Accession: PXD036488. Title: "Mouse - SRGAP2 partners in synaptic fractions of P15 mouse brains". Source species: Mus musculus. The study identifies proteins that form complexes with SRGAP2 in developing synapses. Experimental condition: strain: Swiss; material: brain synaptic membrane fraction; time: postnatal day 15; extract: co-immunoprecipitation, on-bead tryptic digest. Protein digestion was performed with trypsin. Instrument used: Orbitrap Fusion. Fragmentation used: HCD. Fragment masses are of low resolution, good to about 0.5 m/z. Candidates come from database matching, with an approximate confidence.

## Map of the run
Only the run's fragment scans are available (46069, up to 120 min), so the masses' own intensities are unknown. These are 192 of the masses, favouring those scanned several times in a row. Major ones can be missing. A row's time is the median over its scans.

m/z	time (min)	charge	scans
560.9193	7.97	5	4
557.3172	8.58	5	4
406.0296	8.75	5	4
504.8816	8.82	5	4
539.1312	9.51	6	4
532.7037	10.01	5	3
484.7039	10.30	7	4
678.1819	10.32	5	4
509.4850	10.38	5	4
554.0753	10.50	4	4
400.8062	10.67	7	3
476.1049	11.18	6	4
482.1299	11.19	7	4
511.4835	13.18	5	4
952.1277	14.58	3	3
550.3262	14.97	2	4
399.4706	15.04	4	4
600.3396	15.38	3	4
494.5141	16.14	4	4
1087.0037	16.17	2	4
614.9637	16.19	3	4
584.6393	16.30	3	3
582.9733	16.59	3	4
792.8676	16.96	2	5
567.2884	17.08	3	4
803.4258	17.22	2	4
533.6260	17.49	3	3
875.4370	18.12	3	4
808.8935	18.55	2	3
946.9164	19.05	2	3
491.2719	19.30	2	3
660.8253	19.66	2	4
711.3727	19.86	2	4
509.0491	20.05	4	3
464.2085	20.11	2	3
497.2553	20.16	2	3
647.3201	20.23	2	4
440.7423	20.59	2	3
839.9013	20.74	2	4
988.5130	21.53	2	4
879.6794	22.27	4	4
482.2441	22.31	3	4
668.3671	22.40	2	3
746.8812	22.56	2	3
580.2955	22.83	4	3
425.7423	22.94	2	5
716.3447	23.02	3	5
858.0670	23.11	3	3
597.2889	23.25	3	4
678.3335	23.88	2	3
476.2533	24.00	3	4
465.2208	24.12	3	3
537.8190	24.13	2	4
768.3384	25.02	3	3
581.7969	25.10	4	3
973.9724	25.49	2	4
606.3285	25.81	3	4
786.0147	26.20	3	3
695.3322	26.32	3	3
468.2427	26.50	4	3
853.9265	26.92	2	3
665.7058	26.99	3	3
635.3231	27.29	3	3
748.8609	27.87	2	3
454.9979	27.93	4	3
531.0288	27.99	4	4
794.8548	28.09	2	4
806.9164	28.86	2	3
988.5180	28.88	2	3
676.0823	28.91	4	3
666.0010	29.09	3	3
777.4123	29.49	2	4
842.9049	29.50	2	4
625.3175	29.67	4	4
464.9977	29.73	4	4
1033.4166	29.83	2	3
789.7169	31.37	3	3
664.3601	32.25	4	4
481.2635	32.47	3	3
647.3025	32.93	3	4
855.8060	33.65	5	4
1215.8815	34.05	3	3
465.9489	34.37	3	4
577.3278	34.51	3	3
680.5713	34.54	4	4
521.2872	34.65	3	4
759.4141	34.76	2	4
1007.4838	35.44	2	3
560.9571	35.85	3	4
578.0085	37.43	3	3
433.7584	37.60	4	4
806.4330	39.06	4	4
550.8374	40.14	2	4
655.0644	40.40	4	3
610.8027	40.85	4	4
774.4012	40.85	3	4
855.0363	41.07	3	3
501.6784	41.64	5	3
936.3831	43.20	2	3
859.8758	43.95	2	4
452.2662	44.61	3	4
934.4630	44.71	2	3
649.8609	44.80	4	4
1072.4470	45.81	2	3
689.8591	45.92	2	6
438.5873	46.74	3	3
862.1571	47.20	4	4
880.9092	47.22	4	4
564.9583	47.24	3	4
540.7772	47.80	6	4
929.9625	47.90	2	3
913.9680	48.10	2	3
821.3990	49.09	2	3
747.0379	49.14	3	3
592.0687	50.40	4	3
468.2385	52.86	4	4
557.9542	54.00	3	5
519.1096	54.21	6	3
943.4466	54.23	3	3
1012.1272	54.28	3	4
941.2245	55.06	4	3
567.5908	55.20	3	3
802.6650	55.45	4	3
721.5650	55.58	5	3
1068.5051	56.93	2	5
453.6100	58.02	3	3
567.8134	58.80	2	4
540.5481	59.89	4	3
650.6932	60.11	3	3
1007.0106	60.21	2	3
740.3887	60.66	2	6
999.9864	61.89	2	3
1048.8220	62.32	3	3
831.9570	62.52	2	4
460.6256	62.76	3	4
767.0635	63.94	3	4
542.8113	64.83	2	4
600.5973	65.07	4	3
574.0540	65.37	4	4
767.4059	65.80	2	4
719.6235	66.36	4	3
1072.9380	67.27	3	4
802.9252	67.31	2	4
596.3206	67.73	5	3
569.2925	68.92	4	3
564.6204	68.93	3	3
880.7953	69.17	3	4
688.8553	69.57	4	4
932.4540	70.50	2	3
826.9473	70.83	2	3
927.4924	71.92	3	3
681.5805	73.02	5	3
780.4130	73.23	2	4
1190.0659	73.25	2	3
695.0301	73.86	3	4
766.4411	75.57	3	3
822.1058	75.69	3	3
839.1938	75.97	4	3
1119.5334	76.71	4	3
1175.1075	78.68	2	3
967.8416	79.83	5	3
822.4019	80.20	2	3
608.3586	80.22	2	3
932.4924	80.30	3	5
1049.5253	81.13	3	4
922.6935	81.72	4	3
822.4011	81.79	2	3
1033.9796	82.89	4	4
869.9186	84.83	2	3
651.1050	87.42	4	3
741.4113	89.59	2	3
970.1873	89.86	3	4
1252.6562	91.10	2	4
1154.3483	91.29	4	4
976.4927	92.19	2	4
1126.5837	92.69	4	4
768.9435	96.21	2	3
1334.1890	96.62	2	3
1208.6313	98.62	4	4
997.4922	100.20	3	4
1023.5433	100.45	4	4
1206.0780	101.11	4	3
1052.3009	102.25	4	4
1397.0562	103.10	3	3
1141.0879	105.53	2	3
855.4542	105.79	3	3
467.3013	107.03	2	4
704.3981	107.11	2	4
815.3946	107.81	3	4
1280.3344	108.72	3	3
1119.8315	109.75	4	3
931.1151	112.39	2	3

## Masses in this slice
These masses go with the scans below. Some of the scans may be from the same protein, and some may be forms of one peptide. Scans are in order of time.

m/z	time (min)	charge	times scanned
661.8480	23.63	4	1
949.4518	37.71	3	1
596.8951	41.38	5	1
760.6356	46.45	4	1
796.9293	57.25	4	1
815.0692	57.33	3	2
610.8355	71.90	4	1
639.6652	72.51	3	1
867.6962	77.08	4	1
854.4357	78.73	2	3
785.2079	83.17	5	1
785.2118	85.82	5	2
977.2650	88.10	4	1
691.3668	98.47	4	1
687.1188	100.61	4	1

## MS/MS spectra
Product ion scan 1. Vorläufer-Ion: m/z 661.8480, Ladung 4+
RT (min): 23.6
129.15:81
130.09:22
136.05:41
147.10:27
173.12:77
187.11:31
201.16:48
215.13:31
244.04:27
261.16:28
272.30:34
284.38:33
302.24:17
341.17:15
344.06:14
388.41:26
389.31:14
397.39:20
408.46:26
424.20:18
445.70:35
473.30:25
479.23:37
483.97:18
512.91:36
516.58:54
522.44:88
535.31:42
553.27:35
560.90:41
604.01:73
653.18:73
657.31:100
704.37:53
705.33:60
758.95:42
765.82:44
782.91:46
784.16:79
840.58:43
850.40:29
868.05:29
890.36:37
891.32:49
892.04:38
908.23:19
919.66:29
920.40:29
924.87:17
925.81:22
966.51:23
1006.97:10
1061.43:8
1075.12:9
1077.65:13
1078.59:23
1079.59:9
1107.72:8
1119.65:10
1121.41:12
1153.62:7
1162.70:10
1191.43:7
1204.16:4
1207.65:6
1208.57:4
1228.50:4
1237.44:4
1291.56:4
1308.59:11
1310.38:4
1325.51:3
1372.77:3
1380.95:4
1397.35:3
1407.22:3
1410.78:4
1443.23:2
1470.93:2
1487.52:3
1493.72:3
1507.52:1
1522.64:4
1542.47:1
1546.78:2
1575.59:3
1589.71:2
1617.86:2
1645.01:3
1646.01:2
Ions assigned:
147.10 y1
261.16 y2
424.20 y3
553.27 y4
1078.59 y9
1207.65 y10
1308.59 y11
535.31 b9^2
604.01 b10^2
445.70 b11^3
782.91 b13^2
522.44 b13^3
868.05 b15^2
924.87 b16^2
1191.43 b20^2
129.15 y1-H2O
244.04 y2-NH3
1061.43 y9-NH3
1291.56 y11-NH3
1546.78 b13-H2O
908.23 y15^2 or y7
136.05 Y immonium
1079.59 y9 M+1
1208.57 y10 M+1
Matches:
  TRAELTRLQHQTELGNQLEYNK picked at isotope +2 (fairly confident, 85%)
  TRAELTRLQHQTELGN(deam)QLEYNK picked at isotope +1 (doubtful, 10%)
Either deamidation, or the instrument picked a heavier isotope.
Source protein: Isoform 2 of Serine/threonine-protein kinase TAO2 (Taok2, Q6ZQ29-2) (or a close relative)

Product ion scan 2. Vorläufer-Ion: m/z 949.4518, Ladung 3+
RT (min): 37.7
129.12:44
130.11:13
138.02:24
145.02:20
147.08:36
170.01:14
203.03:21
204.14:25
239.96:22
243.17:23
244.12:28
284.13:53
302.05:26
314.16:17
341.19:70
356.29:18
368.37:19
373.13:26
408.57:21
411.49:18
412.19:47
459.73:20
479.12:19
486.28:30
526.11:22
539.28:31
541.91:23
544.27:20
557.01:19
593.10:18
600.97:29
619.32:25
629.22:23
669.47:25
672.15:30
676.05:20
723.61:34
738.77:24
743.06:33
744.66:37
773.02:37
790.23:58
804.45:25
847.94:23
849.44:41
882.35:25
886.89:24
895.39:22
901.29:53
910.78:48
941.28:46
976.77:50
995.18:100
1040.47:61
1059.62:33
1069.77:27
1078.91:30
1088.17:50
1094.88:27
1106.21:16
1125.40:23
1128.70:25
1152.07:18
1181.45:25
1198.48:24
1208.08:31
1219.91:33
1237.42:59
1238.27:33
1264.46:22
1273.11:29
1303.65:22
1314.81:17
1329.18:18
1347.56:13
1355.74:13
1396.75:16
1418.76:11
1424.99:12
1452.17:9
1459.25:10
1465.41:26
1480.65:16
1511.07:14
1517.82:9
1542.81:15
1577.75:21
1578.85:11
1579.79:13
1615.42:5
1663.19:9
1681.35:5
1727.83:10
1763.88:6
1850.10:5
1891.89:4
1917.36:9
Ions assigned:
147.08 y1
244.12 y2
341.19 y3
412.19 y4
1040.47 y10
790.23 y15^2
1763.88 y17
1891.89 y18
995.18 y19^2
1088.17 y21^2
1237.42 y24^2
1273.11 y25^2
849.44 y25^3
203.03 b2
302.05 b3
373.13 b4
544.27 b6
672.15 b7
129.12 y1-H2O
284.13 b3-H2O
526.11 b6-H2O
1347.56 b14-H2O
882.35 y17^2 or y26^3
895.39 b18-NH3^2 or b18-H2O^2
Matches:
  DSVAGNQADPQGQPLLSKPGDEDDAPPK (confident, 99%)
Source protein: AT-rich interactive domain-containing protein 1B (Arid1b, E9Q4N7)

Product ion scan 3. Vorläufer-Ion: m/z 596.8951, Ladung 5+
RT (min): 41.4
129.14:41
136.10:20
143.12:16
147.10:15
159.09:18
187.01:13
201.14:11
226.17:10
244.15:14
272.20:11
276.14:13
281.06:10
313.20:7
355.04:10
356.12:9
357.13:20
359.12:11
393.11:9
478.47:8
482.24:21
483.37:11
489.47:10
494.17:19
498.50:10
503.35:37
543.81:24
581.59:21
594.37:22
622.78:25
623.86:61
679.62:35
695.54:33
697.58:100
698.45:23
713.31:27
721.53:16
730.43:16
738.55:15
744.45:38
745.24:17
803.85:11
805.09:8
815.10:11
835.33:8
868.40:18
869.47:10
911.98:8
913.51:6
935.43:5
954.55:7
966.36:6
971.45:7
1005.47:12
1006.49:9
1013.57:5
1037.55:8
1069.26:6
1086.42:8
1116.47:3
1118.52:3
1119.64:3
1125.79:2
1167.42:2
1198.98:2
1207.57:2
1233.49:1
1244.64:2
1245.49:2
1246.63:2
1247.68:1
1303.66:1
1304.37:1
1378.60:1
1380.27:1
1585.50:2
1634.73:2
Ions assigned:
272.20 y2
482.24 y4
1005.47 y8
503.35 y8^2
1118.52 y9
623.86 y11^2
697.58 y12^2
498.50 y13^3
393.11 b3
971.45 b8
1086.42 b9
543.81 b9^2
594.37 b10^2
1244.64 b11
622.78 b11^2
679.62 b12^2
744.45 b13^2
721.53 y6-H2O
954.55 b8-NH3
868.40 y7 or y15^2
1006.49 y8 M+1
Matches:
  VRHFSQSEDTGNEVFGALHEEQPLPR picked at isotope +1 (confident, 99%)
Source protein: Garnl1 protein (Ralgapa1, B7ZNA3)

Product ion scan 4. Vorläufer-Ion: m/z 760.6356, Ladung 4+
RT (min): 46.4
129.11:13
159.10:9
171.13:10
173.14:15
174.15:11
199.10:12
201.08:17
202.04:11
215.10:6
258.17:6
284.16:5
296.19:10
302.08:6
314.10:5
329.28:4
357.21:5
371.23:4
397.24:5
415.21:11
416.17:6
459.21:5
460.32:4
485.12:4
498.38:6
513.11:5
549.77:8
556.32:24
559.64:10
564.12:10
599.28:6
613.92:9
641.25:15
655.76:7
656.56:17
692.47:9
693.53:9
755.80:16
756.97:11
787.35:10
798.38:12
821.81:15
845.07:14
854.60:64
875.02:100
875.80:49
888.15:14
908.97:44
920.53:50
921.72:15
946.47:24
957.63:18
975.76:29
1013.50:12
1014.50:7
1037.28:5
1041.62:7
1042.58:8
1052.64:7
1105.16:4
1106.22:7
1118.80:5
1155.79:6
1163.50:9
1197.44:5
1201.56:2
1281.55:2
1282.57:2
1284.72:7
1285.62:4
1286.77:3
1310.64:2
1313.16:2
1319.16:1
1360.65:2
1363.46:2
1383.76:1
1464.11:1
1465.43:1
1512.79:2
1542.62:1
Ions assigned:
459.21 y4
556.32 y5
1284.72 y12
1383.76 y13
692.47 y13^2
821.81 y16^2
957.63 y19^2
1042.58 y21^2
201.08 b2
357.21 b3
485.12 b4
1013.50 b10
129.11 y1-H2O
258.17 y2-NH3
1052.64 y10-NH3
173.14 a2
329.28 a3
641.25 a6
564.12 b11^2 or b5-H2O
1014.50 b10 M+1
1285.62 y12 M+1
Matches:
  AERQPSAESGLAAETSAVSQDLEGVPPSKK (fairly confident, 90%)
Source protein: B-cell CLL/lymphoma 7 protein family member A (Bcl7a, Q9CXE2)

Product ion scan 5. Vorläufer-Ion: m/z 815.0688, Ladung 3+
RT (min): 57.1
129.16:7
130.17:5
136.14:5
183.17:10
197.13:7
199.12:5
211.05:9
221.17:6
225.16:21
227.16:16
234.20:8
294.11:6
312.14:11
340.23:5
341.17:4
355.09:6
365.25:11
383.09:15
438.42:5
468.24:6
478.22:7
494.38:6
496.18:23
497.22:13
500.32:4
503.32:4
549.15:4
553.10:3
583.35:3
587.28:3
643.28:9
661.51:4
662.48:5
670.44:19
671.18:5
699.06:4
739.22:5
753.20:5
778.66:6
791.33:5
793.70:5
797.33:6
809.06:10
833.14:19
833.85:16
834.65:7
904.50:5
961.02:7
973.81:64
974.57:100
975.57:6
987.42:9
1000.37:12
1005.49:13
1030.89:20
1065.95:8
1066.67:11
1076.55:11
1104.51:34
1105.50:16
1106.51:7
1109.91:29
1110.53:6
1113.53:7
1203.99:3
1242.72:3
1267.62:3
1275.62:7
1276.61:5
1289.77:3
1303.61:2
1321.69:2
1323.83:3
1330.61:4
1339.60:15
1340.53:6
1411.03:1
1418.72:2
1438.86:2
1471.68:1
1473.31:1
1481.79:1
Ions assigned:
234.20 y2
496.18 y4
643.28 y5
1000.37 y8
1113.53 y9
1339.60 y11
670.44 y11^2
791.33 b7
904.50 b8
1005.49 b9
503.32 b9^2
1104.51 b10
1330.61 b12
974.57 b17^2
478.22 y4-H2O
753.20 y6-H2O
383.09 b4-H2O
987.42 b9-H2O
1076.55 a10
809.06 prec-H2O^3
136.14 Y immonium
1340.53 y11 M+1
Matches:
  GSQQYRALTVPELTQQM(ox)FDSK (confident, 99%)
Source protein: Tubulin beta-2A chain (Tubb2a, Q7TMM9) (or a close relative)

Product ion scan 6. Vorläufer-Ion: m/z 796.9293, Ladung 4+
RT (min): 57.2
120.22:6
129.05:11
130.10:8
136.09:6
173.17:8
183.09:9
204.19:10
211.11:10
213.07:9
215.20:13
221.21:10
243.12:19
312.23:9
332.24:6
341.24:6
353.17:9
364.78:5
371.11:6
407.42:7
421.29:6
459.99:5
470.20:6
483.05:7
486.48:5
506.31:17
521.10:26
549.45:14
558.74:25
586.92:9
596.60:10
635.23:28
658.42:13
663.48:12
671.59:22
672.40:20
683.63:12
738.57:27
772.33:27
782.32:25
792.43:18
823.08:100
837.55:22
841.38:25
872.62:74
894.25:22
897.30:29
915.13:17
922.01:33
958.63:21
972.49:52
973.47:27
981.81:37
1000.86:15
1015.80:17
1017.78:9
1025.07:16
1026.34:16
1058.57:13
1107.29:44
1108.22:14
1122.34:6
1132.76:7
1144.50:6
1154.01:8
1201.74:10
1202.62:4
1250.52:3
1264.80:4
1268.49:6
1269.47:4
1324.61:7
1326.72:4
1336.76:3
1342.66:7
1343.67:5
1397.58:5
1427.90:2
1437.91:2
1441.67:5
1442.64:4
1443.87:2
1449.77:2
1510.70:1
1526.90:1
Ions assigned:
204.19 y2
772.33 y14^2
823.08 y15^2
872.62 y16^2
1000.86 y19^2
1058.57 y20^2
1107.29 y21^2
738.57 y21^3
782.32 y22^3
981.81 y27^3
243.12 b2
364.78 b6^2
841.38 b7
421.29 b7^2
1342.66 b12
1441.67 b13
129.05 y1-H2O
1326.72 y12-NH3
1324.61 b12-H2O
215.20 a2
671.59 y6 or b12^2
972.49 b8 or y18^2
792.43 prec-H2O^4
Matches:
  IELDRTIMPDGTVVTTVTTVQSRPRVDGK (confident, 99%)
Source protein: Phospholipid transfer protein C2CD2L (C2cd2l, Q80X80)

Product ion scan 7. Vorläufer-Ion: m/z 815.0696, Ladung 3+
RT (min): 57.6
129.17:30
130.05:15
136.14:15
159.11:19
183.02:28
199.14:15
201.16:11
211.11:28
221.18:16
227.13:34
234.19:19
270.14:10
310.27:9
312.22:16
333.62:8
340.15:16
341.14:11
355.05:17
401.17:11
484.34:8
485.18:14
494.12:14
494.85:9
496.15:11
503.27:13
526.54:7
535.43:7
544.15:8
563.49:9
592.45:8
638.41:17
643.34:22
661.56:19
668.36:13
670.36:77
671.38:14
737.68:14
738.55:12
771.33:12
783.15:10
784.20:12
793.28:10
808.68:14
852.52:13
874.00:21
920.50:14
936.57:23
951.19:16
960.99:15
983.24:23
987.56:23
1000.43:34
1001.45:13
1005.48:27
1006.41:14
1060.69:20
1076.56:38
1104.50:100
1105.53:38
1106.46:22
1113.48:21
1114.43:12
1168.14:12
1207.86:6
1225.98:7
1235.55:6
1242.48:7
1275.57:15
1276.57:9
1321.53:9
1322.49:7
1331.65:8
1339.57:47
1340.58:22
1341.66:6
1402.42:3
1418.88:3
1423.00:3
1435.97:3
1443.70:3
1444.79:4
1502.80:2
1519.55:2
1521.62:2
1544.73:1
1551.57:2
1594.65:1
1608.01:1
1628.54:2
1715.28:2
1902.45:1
Same precursor as scan 5. The peaks in common include that scan's b10, y2, y4, y5, y8, y9, y11 and y11^2.
Ions assigned:
234.19 y2
496.15 y4
643.34 y5
771.33 y6
1000.43 y8
1113.48 y9
1242.48 y10
1339.57 y11
670.36 y11^2
401.17 b4
201.16 b4^2
1005.48 b9
503.27 b9^2
1104.50 b10
1443.70 b13
1544.73 b14
129.17 y1-H2O
1521.62 y13-H2O
987.56 b9-H2O
592.45 b11-H2O^2
136.14 Y immonium
1001.45 y8 M+1
1006.41 b9 M+1
1114.43 y9 M+1
1340.58 y11 M+1
Matches:
  GSQQYRALTVPELTQQM(ox)FDSK (confident, 99%)
Source protein: Tubulin beta-2A chain (Tubb2a, Q7TMM9) (or a close relative)

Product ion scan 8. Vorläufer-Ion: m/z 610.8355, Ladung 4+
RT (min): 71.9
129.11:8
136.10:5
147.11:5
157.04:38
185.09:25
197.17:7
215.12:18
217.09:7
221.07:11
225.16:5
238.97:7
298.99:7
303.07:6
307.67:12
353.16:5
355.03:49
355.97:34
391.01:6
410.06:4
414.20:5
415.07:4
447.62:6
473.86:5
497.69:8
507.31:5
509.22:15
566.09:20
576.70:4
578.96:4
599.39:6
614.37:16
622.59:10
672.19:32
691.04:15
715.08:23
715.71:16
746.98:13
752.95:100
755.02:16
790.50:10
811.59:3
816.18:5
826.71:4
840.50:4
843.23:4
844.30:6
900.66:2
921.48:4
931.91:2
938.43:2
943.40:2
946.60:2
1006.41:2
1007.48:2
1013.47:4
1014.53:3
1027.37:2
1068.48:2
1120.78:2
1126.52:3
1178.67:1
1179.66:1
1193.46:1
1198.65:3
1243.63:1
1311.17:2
Ions assigned:
391.01 y3
353.16 y6^2
473.86 y8^2
509.22 y9^2
566.09 y10^2
1243.63 y11
622.59 y11^2
816.18 y14^2
1007.48 y17^2
672.19 y17^3
715.08 y18^3
752.95 y19^3
790.50 y20^3
185.09 b2
599.39 b10^2
746.98 y19-H2O^3
921.48 b8-H2O
157.04 a2 or y1-H2O
Matches:
  ALLEQRVEEELLALQTGRSER (confident, 99%)
Source protein: Isoform 2 of Serine/threonine-protein kinase TAO2 (Taok2, Q6ZQ29-2) (or a close relative)

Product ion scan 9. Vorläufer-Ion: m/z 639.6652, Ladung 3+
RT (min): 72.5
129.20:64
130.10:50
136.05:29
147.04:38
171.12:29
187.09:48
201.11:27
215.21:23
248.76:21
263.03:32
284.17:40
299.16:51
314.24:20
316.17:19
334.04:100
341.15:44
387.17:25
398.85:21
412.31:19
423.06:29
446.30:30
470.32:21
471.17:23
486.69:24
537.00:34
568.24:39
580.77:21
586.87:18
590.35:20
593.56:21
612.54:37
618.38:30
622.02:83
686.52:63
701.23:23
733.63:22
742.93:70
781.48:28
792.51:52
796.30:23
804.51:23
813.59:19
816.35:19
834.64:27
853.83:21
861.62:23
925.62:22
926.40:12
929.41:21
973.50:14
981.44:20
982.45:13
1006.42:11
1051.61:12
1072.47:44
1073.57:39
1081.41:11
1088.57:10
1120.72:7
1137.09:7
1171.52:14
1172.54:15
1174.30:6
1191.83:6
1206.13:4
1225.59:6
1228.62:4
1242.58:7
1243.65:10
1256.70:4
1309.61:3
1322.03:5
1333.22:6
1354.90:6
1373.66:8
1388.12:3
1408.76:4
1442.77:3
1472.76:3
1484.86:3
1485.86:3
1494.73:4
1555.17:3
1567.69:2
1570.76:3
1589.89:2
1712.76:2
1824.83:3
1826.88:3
Ions assigned:
147.04 y1
284.17 y2
412.31 y3
568.24 y5
341.15 y6^2
796.30 y7
398.85 y7^2
925.62 y8
1072.47 y9
537.00 y9^2
1171.52 y10
1242.58 y11
622.02 y11^2
686.52 y12^2
1484.86 y13
742.93 y13^2
792.51 y14^2
187.09 b2
334.04 b3
423.06 b8^2
1225.59 y11-NH3
1712.76 y15-H2O
316.17 b3-H2O
1485.86 y13 M+1
Matches:
  ADM(ox)VIEAVFEDLGVKHK (confident, 99%)
Source protein: Trifunctional enzyme subunit alpha, mitochondrial (Hadha, Q8BMS1)

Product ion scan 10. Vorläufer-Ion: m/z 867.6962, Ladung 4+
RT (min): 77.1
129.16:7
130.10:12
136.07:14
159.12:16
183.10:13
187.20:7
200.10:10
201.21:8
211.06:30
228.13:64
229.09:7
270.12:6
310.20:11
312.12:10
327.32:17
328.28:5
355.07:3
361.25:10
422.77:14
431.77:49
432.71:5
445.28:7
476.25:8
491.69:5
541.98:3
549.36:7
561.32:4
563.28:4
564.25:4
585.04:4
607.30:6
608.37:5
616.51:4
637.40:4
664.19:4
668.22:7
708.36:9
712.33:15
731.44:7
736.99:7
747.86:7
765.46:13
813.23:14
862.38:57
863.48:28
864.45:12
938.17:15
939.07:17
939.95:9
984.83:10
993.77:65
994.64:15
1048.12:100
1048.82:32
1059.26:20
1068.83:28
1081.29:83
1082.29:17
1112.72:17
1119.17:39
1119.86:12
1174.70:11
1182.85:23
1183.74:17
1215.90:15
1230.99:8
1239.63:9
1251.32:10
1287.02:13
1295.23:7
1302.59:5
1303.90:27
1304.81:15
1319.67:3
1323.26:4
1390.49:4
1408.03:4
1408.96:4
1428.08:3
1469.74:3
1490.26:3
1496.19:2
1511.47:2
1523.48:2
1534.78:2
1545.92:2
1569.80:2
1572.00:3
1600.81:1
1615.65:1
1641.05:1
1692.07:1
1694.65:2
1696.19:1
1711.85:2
Ions assigned:
361.25 y3
476.25 y4
607.30 y5
708.36 y6
765.46 y7
862.38 y8
431.77 y8^2
984.83 y18^2
1215.90 y22^2
1251.32 y23^2
1287.02 y24^2
993.77 y27^3
1048.12 y28^3
1081.29 y29^3
1119.17 y30^3
228.13 b2
1182.85 b21^2
1239.63 b22^2
1303.90 b23^2
211.06 b2-NH3
310.20 b3-NH3
1319.67 b12-H2O
200.10 a2
327.32 b3 or b5^2
136.07 Y immonium
Matches:
  INVYYNEAAGNKYVPRAILVDLEPGTMDSVR (confident, 99%)
Source protein: Tubulin beta-2A chain (Tubb2a, Q7TMM9)

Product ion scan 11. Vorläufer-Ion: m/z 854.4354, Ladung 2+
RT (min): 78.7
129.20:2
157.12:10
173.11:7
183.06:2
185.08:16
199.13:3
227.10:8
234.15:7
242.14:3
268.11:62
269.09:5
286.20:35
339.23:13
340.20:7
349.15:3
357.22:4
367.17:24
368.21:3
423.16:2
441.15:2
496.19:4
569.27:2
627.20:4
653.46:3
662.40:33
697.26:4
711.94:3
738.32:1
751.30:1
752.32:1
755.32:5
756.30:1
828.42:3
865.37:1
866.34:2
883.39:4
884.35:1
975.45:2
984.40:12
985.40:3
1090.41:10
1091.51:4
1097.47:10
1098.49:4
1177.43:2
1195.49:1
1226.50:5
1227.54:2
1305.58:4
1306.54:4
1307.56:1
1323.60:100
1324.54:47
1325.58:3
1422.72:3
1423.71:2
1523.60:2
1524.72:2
Ions assigned:
234.15 y2
349.15 y3
496.19 y4
627.20 y5
755.32 y6
883.39 y7
984.40 y8
1097.47 y9
1226.50 y10
1323.60 y11
662.40 y11^2
1422.72 y12
711.94 y12^2
1523.60 y13
185.08 b2
286.20 b3
129.20 y1-H2O
738.32 y6-NH3
865.37 y7-H2O
866.34 y7-NH3
1305.58 y11-H2O
653.46 y11-H2O^2
268.11 b3-H2O
367.17 b4-H2O
157.12 a2
357.22 a4
756.30 y6 M+1
884.35 y7 M+1
985.40 y8 M+1
1098.49 y9 M+1
1227.54 y10 M+1
1324.54 y11 M+1
1423.71 y12 M+1
1524.72 y13 M+1
Matches:
  ALTVPELTQQMFDSK (confident, 99%)
Source protein: Tubulin beta-2A chain (Tubb2a, Q7TMM9) (or a close relative)

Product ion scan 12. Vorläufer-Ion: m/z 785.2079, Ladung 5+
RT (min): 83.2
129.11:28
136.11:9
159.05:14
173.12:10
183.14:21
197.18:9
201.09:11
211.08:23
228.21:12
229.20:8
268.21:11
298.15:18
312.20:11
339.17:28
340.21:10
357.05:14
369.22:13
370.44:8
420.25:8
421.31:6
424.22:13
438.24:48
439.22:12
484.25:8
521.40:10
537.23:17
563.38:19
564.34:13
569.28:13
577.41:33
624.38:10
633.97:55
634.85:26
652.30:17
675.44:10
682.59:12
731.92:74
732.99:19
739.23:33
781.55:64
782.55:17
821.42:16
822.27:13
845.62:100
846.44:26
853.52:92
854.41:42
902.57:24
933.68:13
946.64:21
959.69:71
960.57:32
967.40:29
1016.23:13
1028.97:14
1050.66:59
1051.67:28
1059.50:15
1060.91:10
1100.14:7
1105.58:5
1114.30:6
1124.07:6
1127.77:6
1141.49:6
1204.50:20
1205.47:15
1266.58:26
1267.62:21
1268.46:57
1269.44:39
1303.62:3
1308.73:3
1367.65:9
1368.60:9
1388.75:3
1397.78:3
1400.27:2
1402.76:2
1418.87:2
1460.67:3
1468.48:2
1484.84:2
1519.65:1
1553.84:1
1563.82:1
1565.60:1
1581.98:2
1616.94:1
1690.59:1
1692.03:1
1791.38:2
Ions assigned:
537.23 y4
652.30 y5
739.23 y6
967.40 y8
484.25 y8^2
1114.30 y9
1268.46 y11
853.52 y15^2
946.64 y17^2
1060.91 y19^2
577.41 b10^2
1266.58 b11
633.97 b11^2
682.59 b12^2
731.92 b13^2
845.62 b15^2
959.69 b17^2
1016.23 b18^2
1059.50 b19^2
1050.66 b19-H2O^2
1100.14 b20-H2O^2
420.25 a3
129.11 a1 or y1-H2O
136.11 Y immonium
1267.62 b11 M+1
1269.44 y11 M+1
Matches:
  RYQDAPGVEHIPVVQIDLSVPLKVPGM(ox)PMSDQYVK (confident, 98%)
Source protein: AP-3 complex subunit delta-1 (Ap3d1, O54774)

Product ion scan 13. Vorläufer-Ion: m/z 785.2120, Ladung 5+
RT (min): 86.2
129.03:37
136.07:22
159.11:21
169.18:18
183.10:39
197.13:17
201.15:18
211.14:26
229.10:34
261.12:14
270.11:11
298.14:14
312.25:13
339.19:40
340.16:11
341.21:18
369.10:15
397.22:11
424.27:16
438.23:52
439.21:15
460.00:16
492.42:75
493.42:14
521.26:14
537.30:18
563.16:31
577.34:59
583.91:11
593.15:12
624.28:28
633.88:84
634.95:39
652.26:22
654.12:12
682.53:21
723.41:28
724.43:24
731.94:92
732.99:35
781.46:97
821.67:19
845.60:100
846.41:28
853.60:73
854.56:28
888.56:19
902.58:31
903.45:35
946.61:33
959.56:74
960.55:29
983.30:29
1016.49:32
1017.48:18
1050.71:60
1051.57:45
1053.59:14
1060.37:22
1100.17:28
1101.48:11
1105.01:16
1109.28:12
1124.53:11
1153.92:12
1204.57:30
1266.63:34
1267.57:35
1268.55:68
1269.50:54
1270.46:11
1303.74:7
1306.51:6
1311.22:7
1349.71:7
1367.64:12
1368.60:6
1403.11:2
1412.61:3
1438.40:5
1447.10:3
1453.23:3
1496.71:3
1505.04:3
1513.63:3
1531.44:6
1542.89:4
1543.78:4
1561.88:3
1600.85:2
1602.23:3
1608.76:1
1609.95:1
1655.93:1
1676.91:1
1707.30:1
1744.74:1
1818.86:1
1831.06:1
The same precursor as scan 12, but 3 min later. A modification may sit on another residue here, which would move the fragments between the two sites. Shared peaks include that scan's b13^2, b15^2, b17^2, y4, y5, y11, y15^2 and y17^2.
Ions assigned:
537.30 y4
652.26 y5
983.30 y8
492.42 y8^2
1268.55 y11
1367.64 y12
1608.76 y14
853.60 y15^2
903.45 y16^2
946.61 y17^2
1060.37 y19^2
563.16 b4
1016.49 b9
577.34 b10^2
1266.63 b11
633.88 b11^2
682.53 b12^2
731.94 b13^2
1561.88 b14
845.60 b15^2
959.56 b17^2
1109.28 b20^2
229.10 y2-NH3
1349.71 y12-H2O
1543.78 b14-H2O
1050.71 b19-H2O^2
1100.17 b20-H2O^2
129.03 a1 or y1-H2O
136.07 Y immonium
1017.48 b9 M+1
1269.50 y11 M+1
1368.60 y12 M+1
1609.95 y14 M+1
Matches:
  RYQDAPGVEHIPVVQIDLSVPLKVPGMPM(ox)SDQYVK (fairly confident, 95%)
Source protein: AP-3 complex subunit delta-1 (Ap3d1, O54774)

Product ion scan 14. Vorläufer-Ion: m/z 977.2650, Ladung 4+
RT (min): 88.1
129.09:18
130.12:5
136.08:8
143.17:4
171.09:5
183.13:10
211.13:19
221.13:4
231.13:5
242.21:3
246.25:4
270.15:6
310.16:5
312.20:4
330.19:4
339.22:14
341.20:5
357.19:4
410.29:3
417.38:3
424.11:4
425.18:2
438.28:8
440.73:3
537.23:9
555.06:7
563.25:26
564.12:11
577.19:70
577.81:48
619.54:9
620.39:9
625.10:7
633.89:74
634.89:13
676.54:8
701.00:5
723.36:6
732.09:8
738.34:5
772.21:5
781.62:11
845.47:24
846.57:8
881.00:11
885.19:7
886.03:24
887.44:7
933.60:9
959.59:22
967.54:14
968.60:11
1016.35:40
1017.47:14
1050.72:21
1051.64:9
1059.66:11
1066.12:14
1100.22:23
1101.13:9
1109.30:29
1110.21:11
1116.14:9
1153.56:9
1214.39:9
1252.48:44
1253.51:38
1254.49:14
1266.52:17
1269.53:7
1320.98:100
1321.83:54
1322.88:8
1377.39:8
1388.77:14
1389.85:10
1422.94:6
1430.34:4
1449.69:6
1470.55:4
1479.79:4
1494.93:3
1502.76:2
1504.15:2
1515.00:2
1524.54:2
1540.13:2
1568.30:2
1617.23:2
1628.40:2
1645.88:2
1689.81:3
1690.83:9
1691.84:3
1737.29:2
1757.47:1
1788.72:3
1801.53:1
Against scan 12, this peptide measures about 15.97 Da lighter. Recurring here: that scan's b10^2, b11, b11^2, b13^2, b17^2, b19^2, y4 and y8. Moved by the same mass: that scan's y11 to 1252.48.
Ions assigned:
246.25 y2
537.23 y4
967.54 y8
1252.48 y11
1479.79 y13
1788.72 y16
1320.98 y24^2
881.00 y24^3
1377.39 y25^2
563.25 b4
887.44 b8
577.19 b10^2
1266.52 b11
633.89 b11^2
732.09 b13^2
781.62 b14^2
959.59 b17^2
1059.66 b19^2
1214.39 b22^2
1470.55 b27^2
129.09 a1 or y1-H2O
845.47 b15^2 or y15^2
1016.35 b9 or b18^2
1050.72 b19-H2O^2 or b29-H2O^3
1100.22 b20-H2O^2 or y20-H2O^2
1109.30 y20^2 or b20^2
1153.56 b10 or y32^3
136.08 Y immonium
564.12 b4 M+1
1253.51 y11 M+1
Matches:
  RYQDAPGVEHIPVVQIDLSVPLKVPGMPMSDQYVK (confident, 99%)
Source protein: AP-3 complex subunit delta-1 (Ap3d1, O54774)

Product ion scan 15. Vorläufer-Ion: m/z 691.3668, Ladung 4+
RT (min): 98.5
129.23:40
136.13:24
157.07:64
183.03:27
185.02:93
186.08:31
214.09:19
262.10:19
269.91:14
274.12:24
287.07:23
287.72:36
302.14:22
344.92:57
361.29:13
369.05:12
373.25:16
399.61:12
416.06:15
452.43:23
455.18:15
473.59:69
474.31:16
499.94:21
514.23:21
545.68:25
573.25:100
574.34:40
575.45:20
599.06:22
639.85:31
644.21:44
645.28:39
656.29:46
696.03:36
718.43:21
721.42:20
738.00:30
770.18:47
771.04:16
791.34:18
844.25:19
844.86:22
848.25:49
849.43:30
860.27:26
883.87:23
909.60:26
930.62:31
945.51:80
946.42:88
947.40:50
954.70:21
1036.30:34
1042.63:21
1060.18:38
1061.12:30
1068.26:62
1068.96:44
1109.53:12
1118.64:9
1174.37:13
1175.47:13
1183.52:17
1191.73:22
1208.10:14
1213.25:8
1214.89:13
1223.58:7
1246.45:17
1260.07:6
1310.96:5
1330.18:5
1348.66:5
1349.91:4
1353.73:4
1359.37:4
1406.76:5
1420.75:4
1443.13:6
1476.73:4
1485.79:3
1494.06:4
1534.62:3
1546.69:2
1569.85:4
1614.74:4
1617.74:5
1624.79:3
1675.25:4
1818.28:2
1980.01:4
Ions assigned:
262.10 y2
573.25 y5
287.07 y5^2
644.21 y6
791.34 y7
848.25 y8
945.51 y9
1223.58 y11
1109.53 y19^2
860.27 y22^3
883.87 y23^3
185.02 b2
770.18 b13^2
514.23 b13^3
844.25 b14^2
909.60 b15^2
1060.18 b18^2
1353.73 y12-NH3
1191.73 b21-H2O^2
157.07 a2 or y1-H2O
574.34 y5 M+1
849.43 y8 M+1
Matches:
  LAVN(deam)M(ox)VPFPRLHFFMPGFAPLTSR (tentative, 50%)
  LAVNM(ox)VPFPRLHFFMPGFAPLTSR picked at isotope +1 (doubtful, 25%)
  LAVNM(ox)VPFPR(cit)LHFFMPGFAPLTSR (doubtful, 5%)
  anything else (doubtful, 20%)
Source protein: Tubulin beta-2A chain (Tubb2a, Q7TMM9) (or a close relative), if the peptide is right

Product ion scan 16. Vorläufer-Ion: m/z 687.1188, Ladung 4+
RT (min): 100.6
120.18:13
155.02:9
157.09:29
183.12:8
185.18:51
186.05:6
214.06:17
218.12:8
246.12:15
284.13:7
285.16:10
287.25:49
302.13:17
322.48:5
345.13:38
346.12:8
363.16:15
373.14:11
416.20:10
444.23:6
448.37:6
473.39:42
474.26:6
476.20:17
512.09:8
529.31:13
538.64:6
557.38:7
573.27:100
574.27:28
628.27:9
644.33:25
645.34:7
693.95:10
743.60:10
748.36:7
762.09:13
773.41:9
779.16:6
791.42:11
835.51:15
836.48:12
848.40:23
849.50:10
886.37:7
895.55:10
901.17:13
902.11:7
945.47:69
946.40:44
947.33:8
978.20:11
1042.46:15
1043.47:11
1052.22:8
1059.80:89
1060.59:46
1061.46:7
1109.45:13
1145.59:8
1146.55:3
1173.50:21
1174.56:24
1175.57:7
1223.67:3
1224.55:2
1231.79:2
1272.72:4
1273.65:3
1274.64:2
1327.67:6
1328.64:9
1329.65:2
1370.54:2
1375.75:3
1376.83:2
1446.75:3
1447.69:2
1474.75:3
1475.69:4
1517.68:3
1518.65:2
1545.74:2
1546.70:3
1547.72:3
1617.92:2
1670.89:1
Ions assigned:
363.16 y3
476.20 y4
573.27 y5
287.25 y5^2
644.33 y6
791.42 y7
848.40 y8
945.47 y9
473.39 y9^2
1223.67 y11
1059.80 y18^2
1109.45 y19^2
1174.56 y20^2
185.18 b2
284.13 b3
529.31 b5
628.27 b6
1375.75 b12
762.09 b13^2
835.51 b14^2
901.17 b15^2
978.20 b17^2
345.13 y3-H2O
773.41 y7-H2O
1042.46 b18-H2O^2
157.09 a2 or y1-H2O
120.18 F immonium
574.27 y5 M+1
645.34 y6 M+1
849.50 y8 M+1
946.40 y9 M+1
1224.55 y11 M+1
1376.83 b12 M+1
Matches:
  LAVNMVPFPRLHFFMPGFAPLTSR (confident, 99%)
Source protein: Tubulin beta-2A chain (Tubb2a, Q7TMM9) (or a close relative)

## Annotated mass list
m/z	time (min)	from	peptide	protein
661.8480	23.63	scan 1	TRAELTRLQHQTELGNQLEYNK picked at isotope +2	Taok2 (or a close relative)
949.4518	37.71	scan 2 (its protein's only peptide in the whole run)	DSVAGNQADPQGQPLLSKPGDEDDAPPK	Arid1b (rests on one peptide)
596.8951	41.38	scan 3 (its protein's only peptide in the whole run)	VRHFSQSEDTGNEVFGALHEEQPLPR picked at isotope +1	Ralgapa1 (rests on one peptide)
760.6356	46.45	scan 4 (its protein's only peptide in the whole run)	AERQPSAESGLAAETSAVSQDLEGVPPSKK	Bcl7a (rests on one peptide)
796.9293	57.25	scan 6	IELDRTIMPDGTVVTTVTTVQSRPRVDGK	C2cd2l
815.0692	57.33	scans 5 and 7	GSQQYRALTVPELTQQM(ox)FDSK	Tubb2a (or a close relative)
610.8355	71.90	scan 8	ALLEQRVEEELLALQTGRSER	Taok2 (or a close relative)
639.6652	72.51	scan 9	ADM(ox)VIEAVFEDLGVKHK	Hadha
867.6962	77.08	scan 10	INVYYNEAAGNKYVPRAILVDLEPGTMDSVR	Tubb2a
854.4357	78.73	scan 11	ALTVPELTQQMFDSK	Tubb2a (or a close relative)
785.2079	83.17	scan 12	RYQDAPGVEHIPVVQIDLSVPLKVPGM(ox)PMSDQYVK	Ap3d1
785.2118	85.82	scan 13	RYQDAPGVEHIPVVQIDLSVPLKVPGMPM(ox)SDQYVK	Ap3d1
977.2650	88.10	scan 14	RYQDAPGVEHIPVVQIDLSVPLKVPGMPMSDQYVK	Ap3d1
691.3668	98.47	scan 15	LAVN(deam)M(ox)VPFPRLHFFMPGFAPLTSR (only a guess)	Tubb2a (or a close relative), if the peptide is right
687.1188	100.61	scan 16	LAVNMVPFPRLHFFMPGFAPLTSR	Tubb2a (or a close relative)

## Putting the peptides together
- Scans 1 and 8: 2 peptides of Isoform 2 of Serine/threonine-protein kinase TAO2 (Taok2, Q6ZQ29-2). These scans cover residues 708-729 and 878-898 of its 1055 residues. Each could also come from a close relative.
- Scans 5, 7, 10, 11 and 16: 4 peptides of Tubulin beta-2A chain (Tubb2a, Q7TMM9). These scans cover residues 47-77 and 253-297 of its 445 residues. 3 of the peptides could also come from a close relative. Scan 15 may belong here too.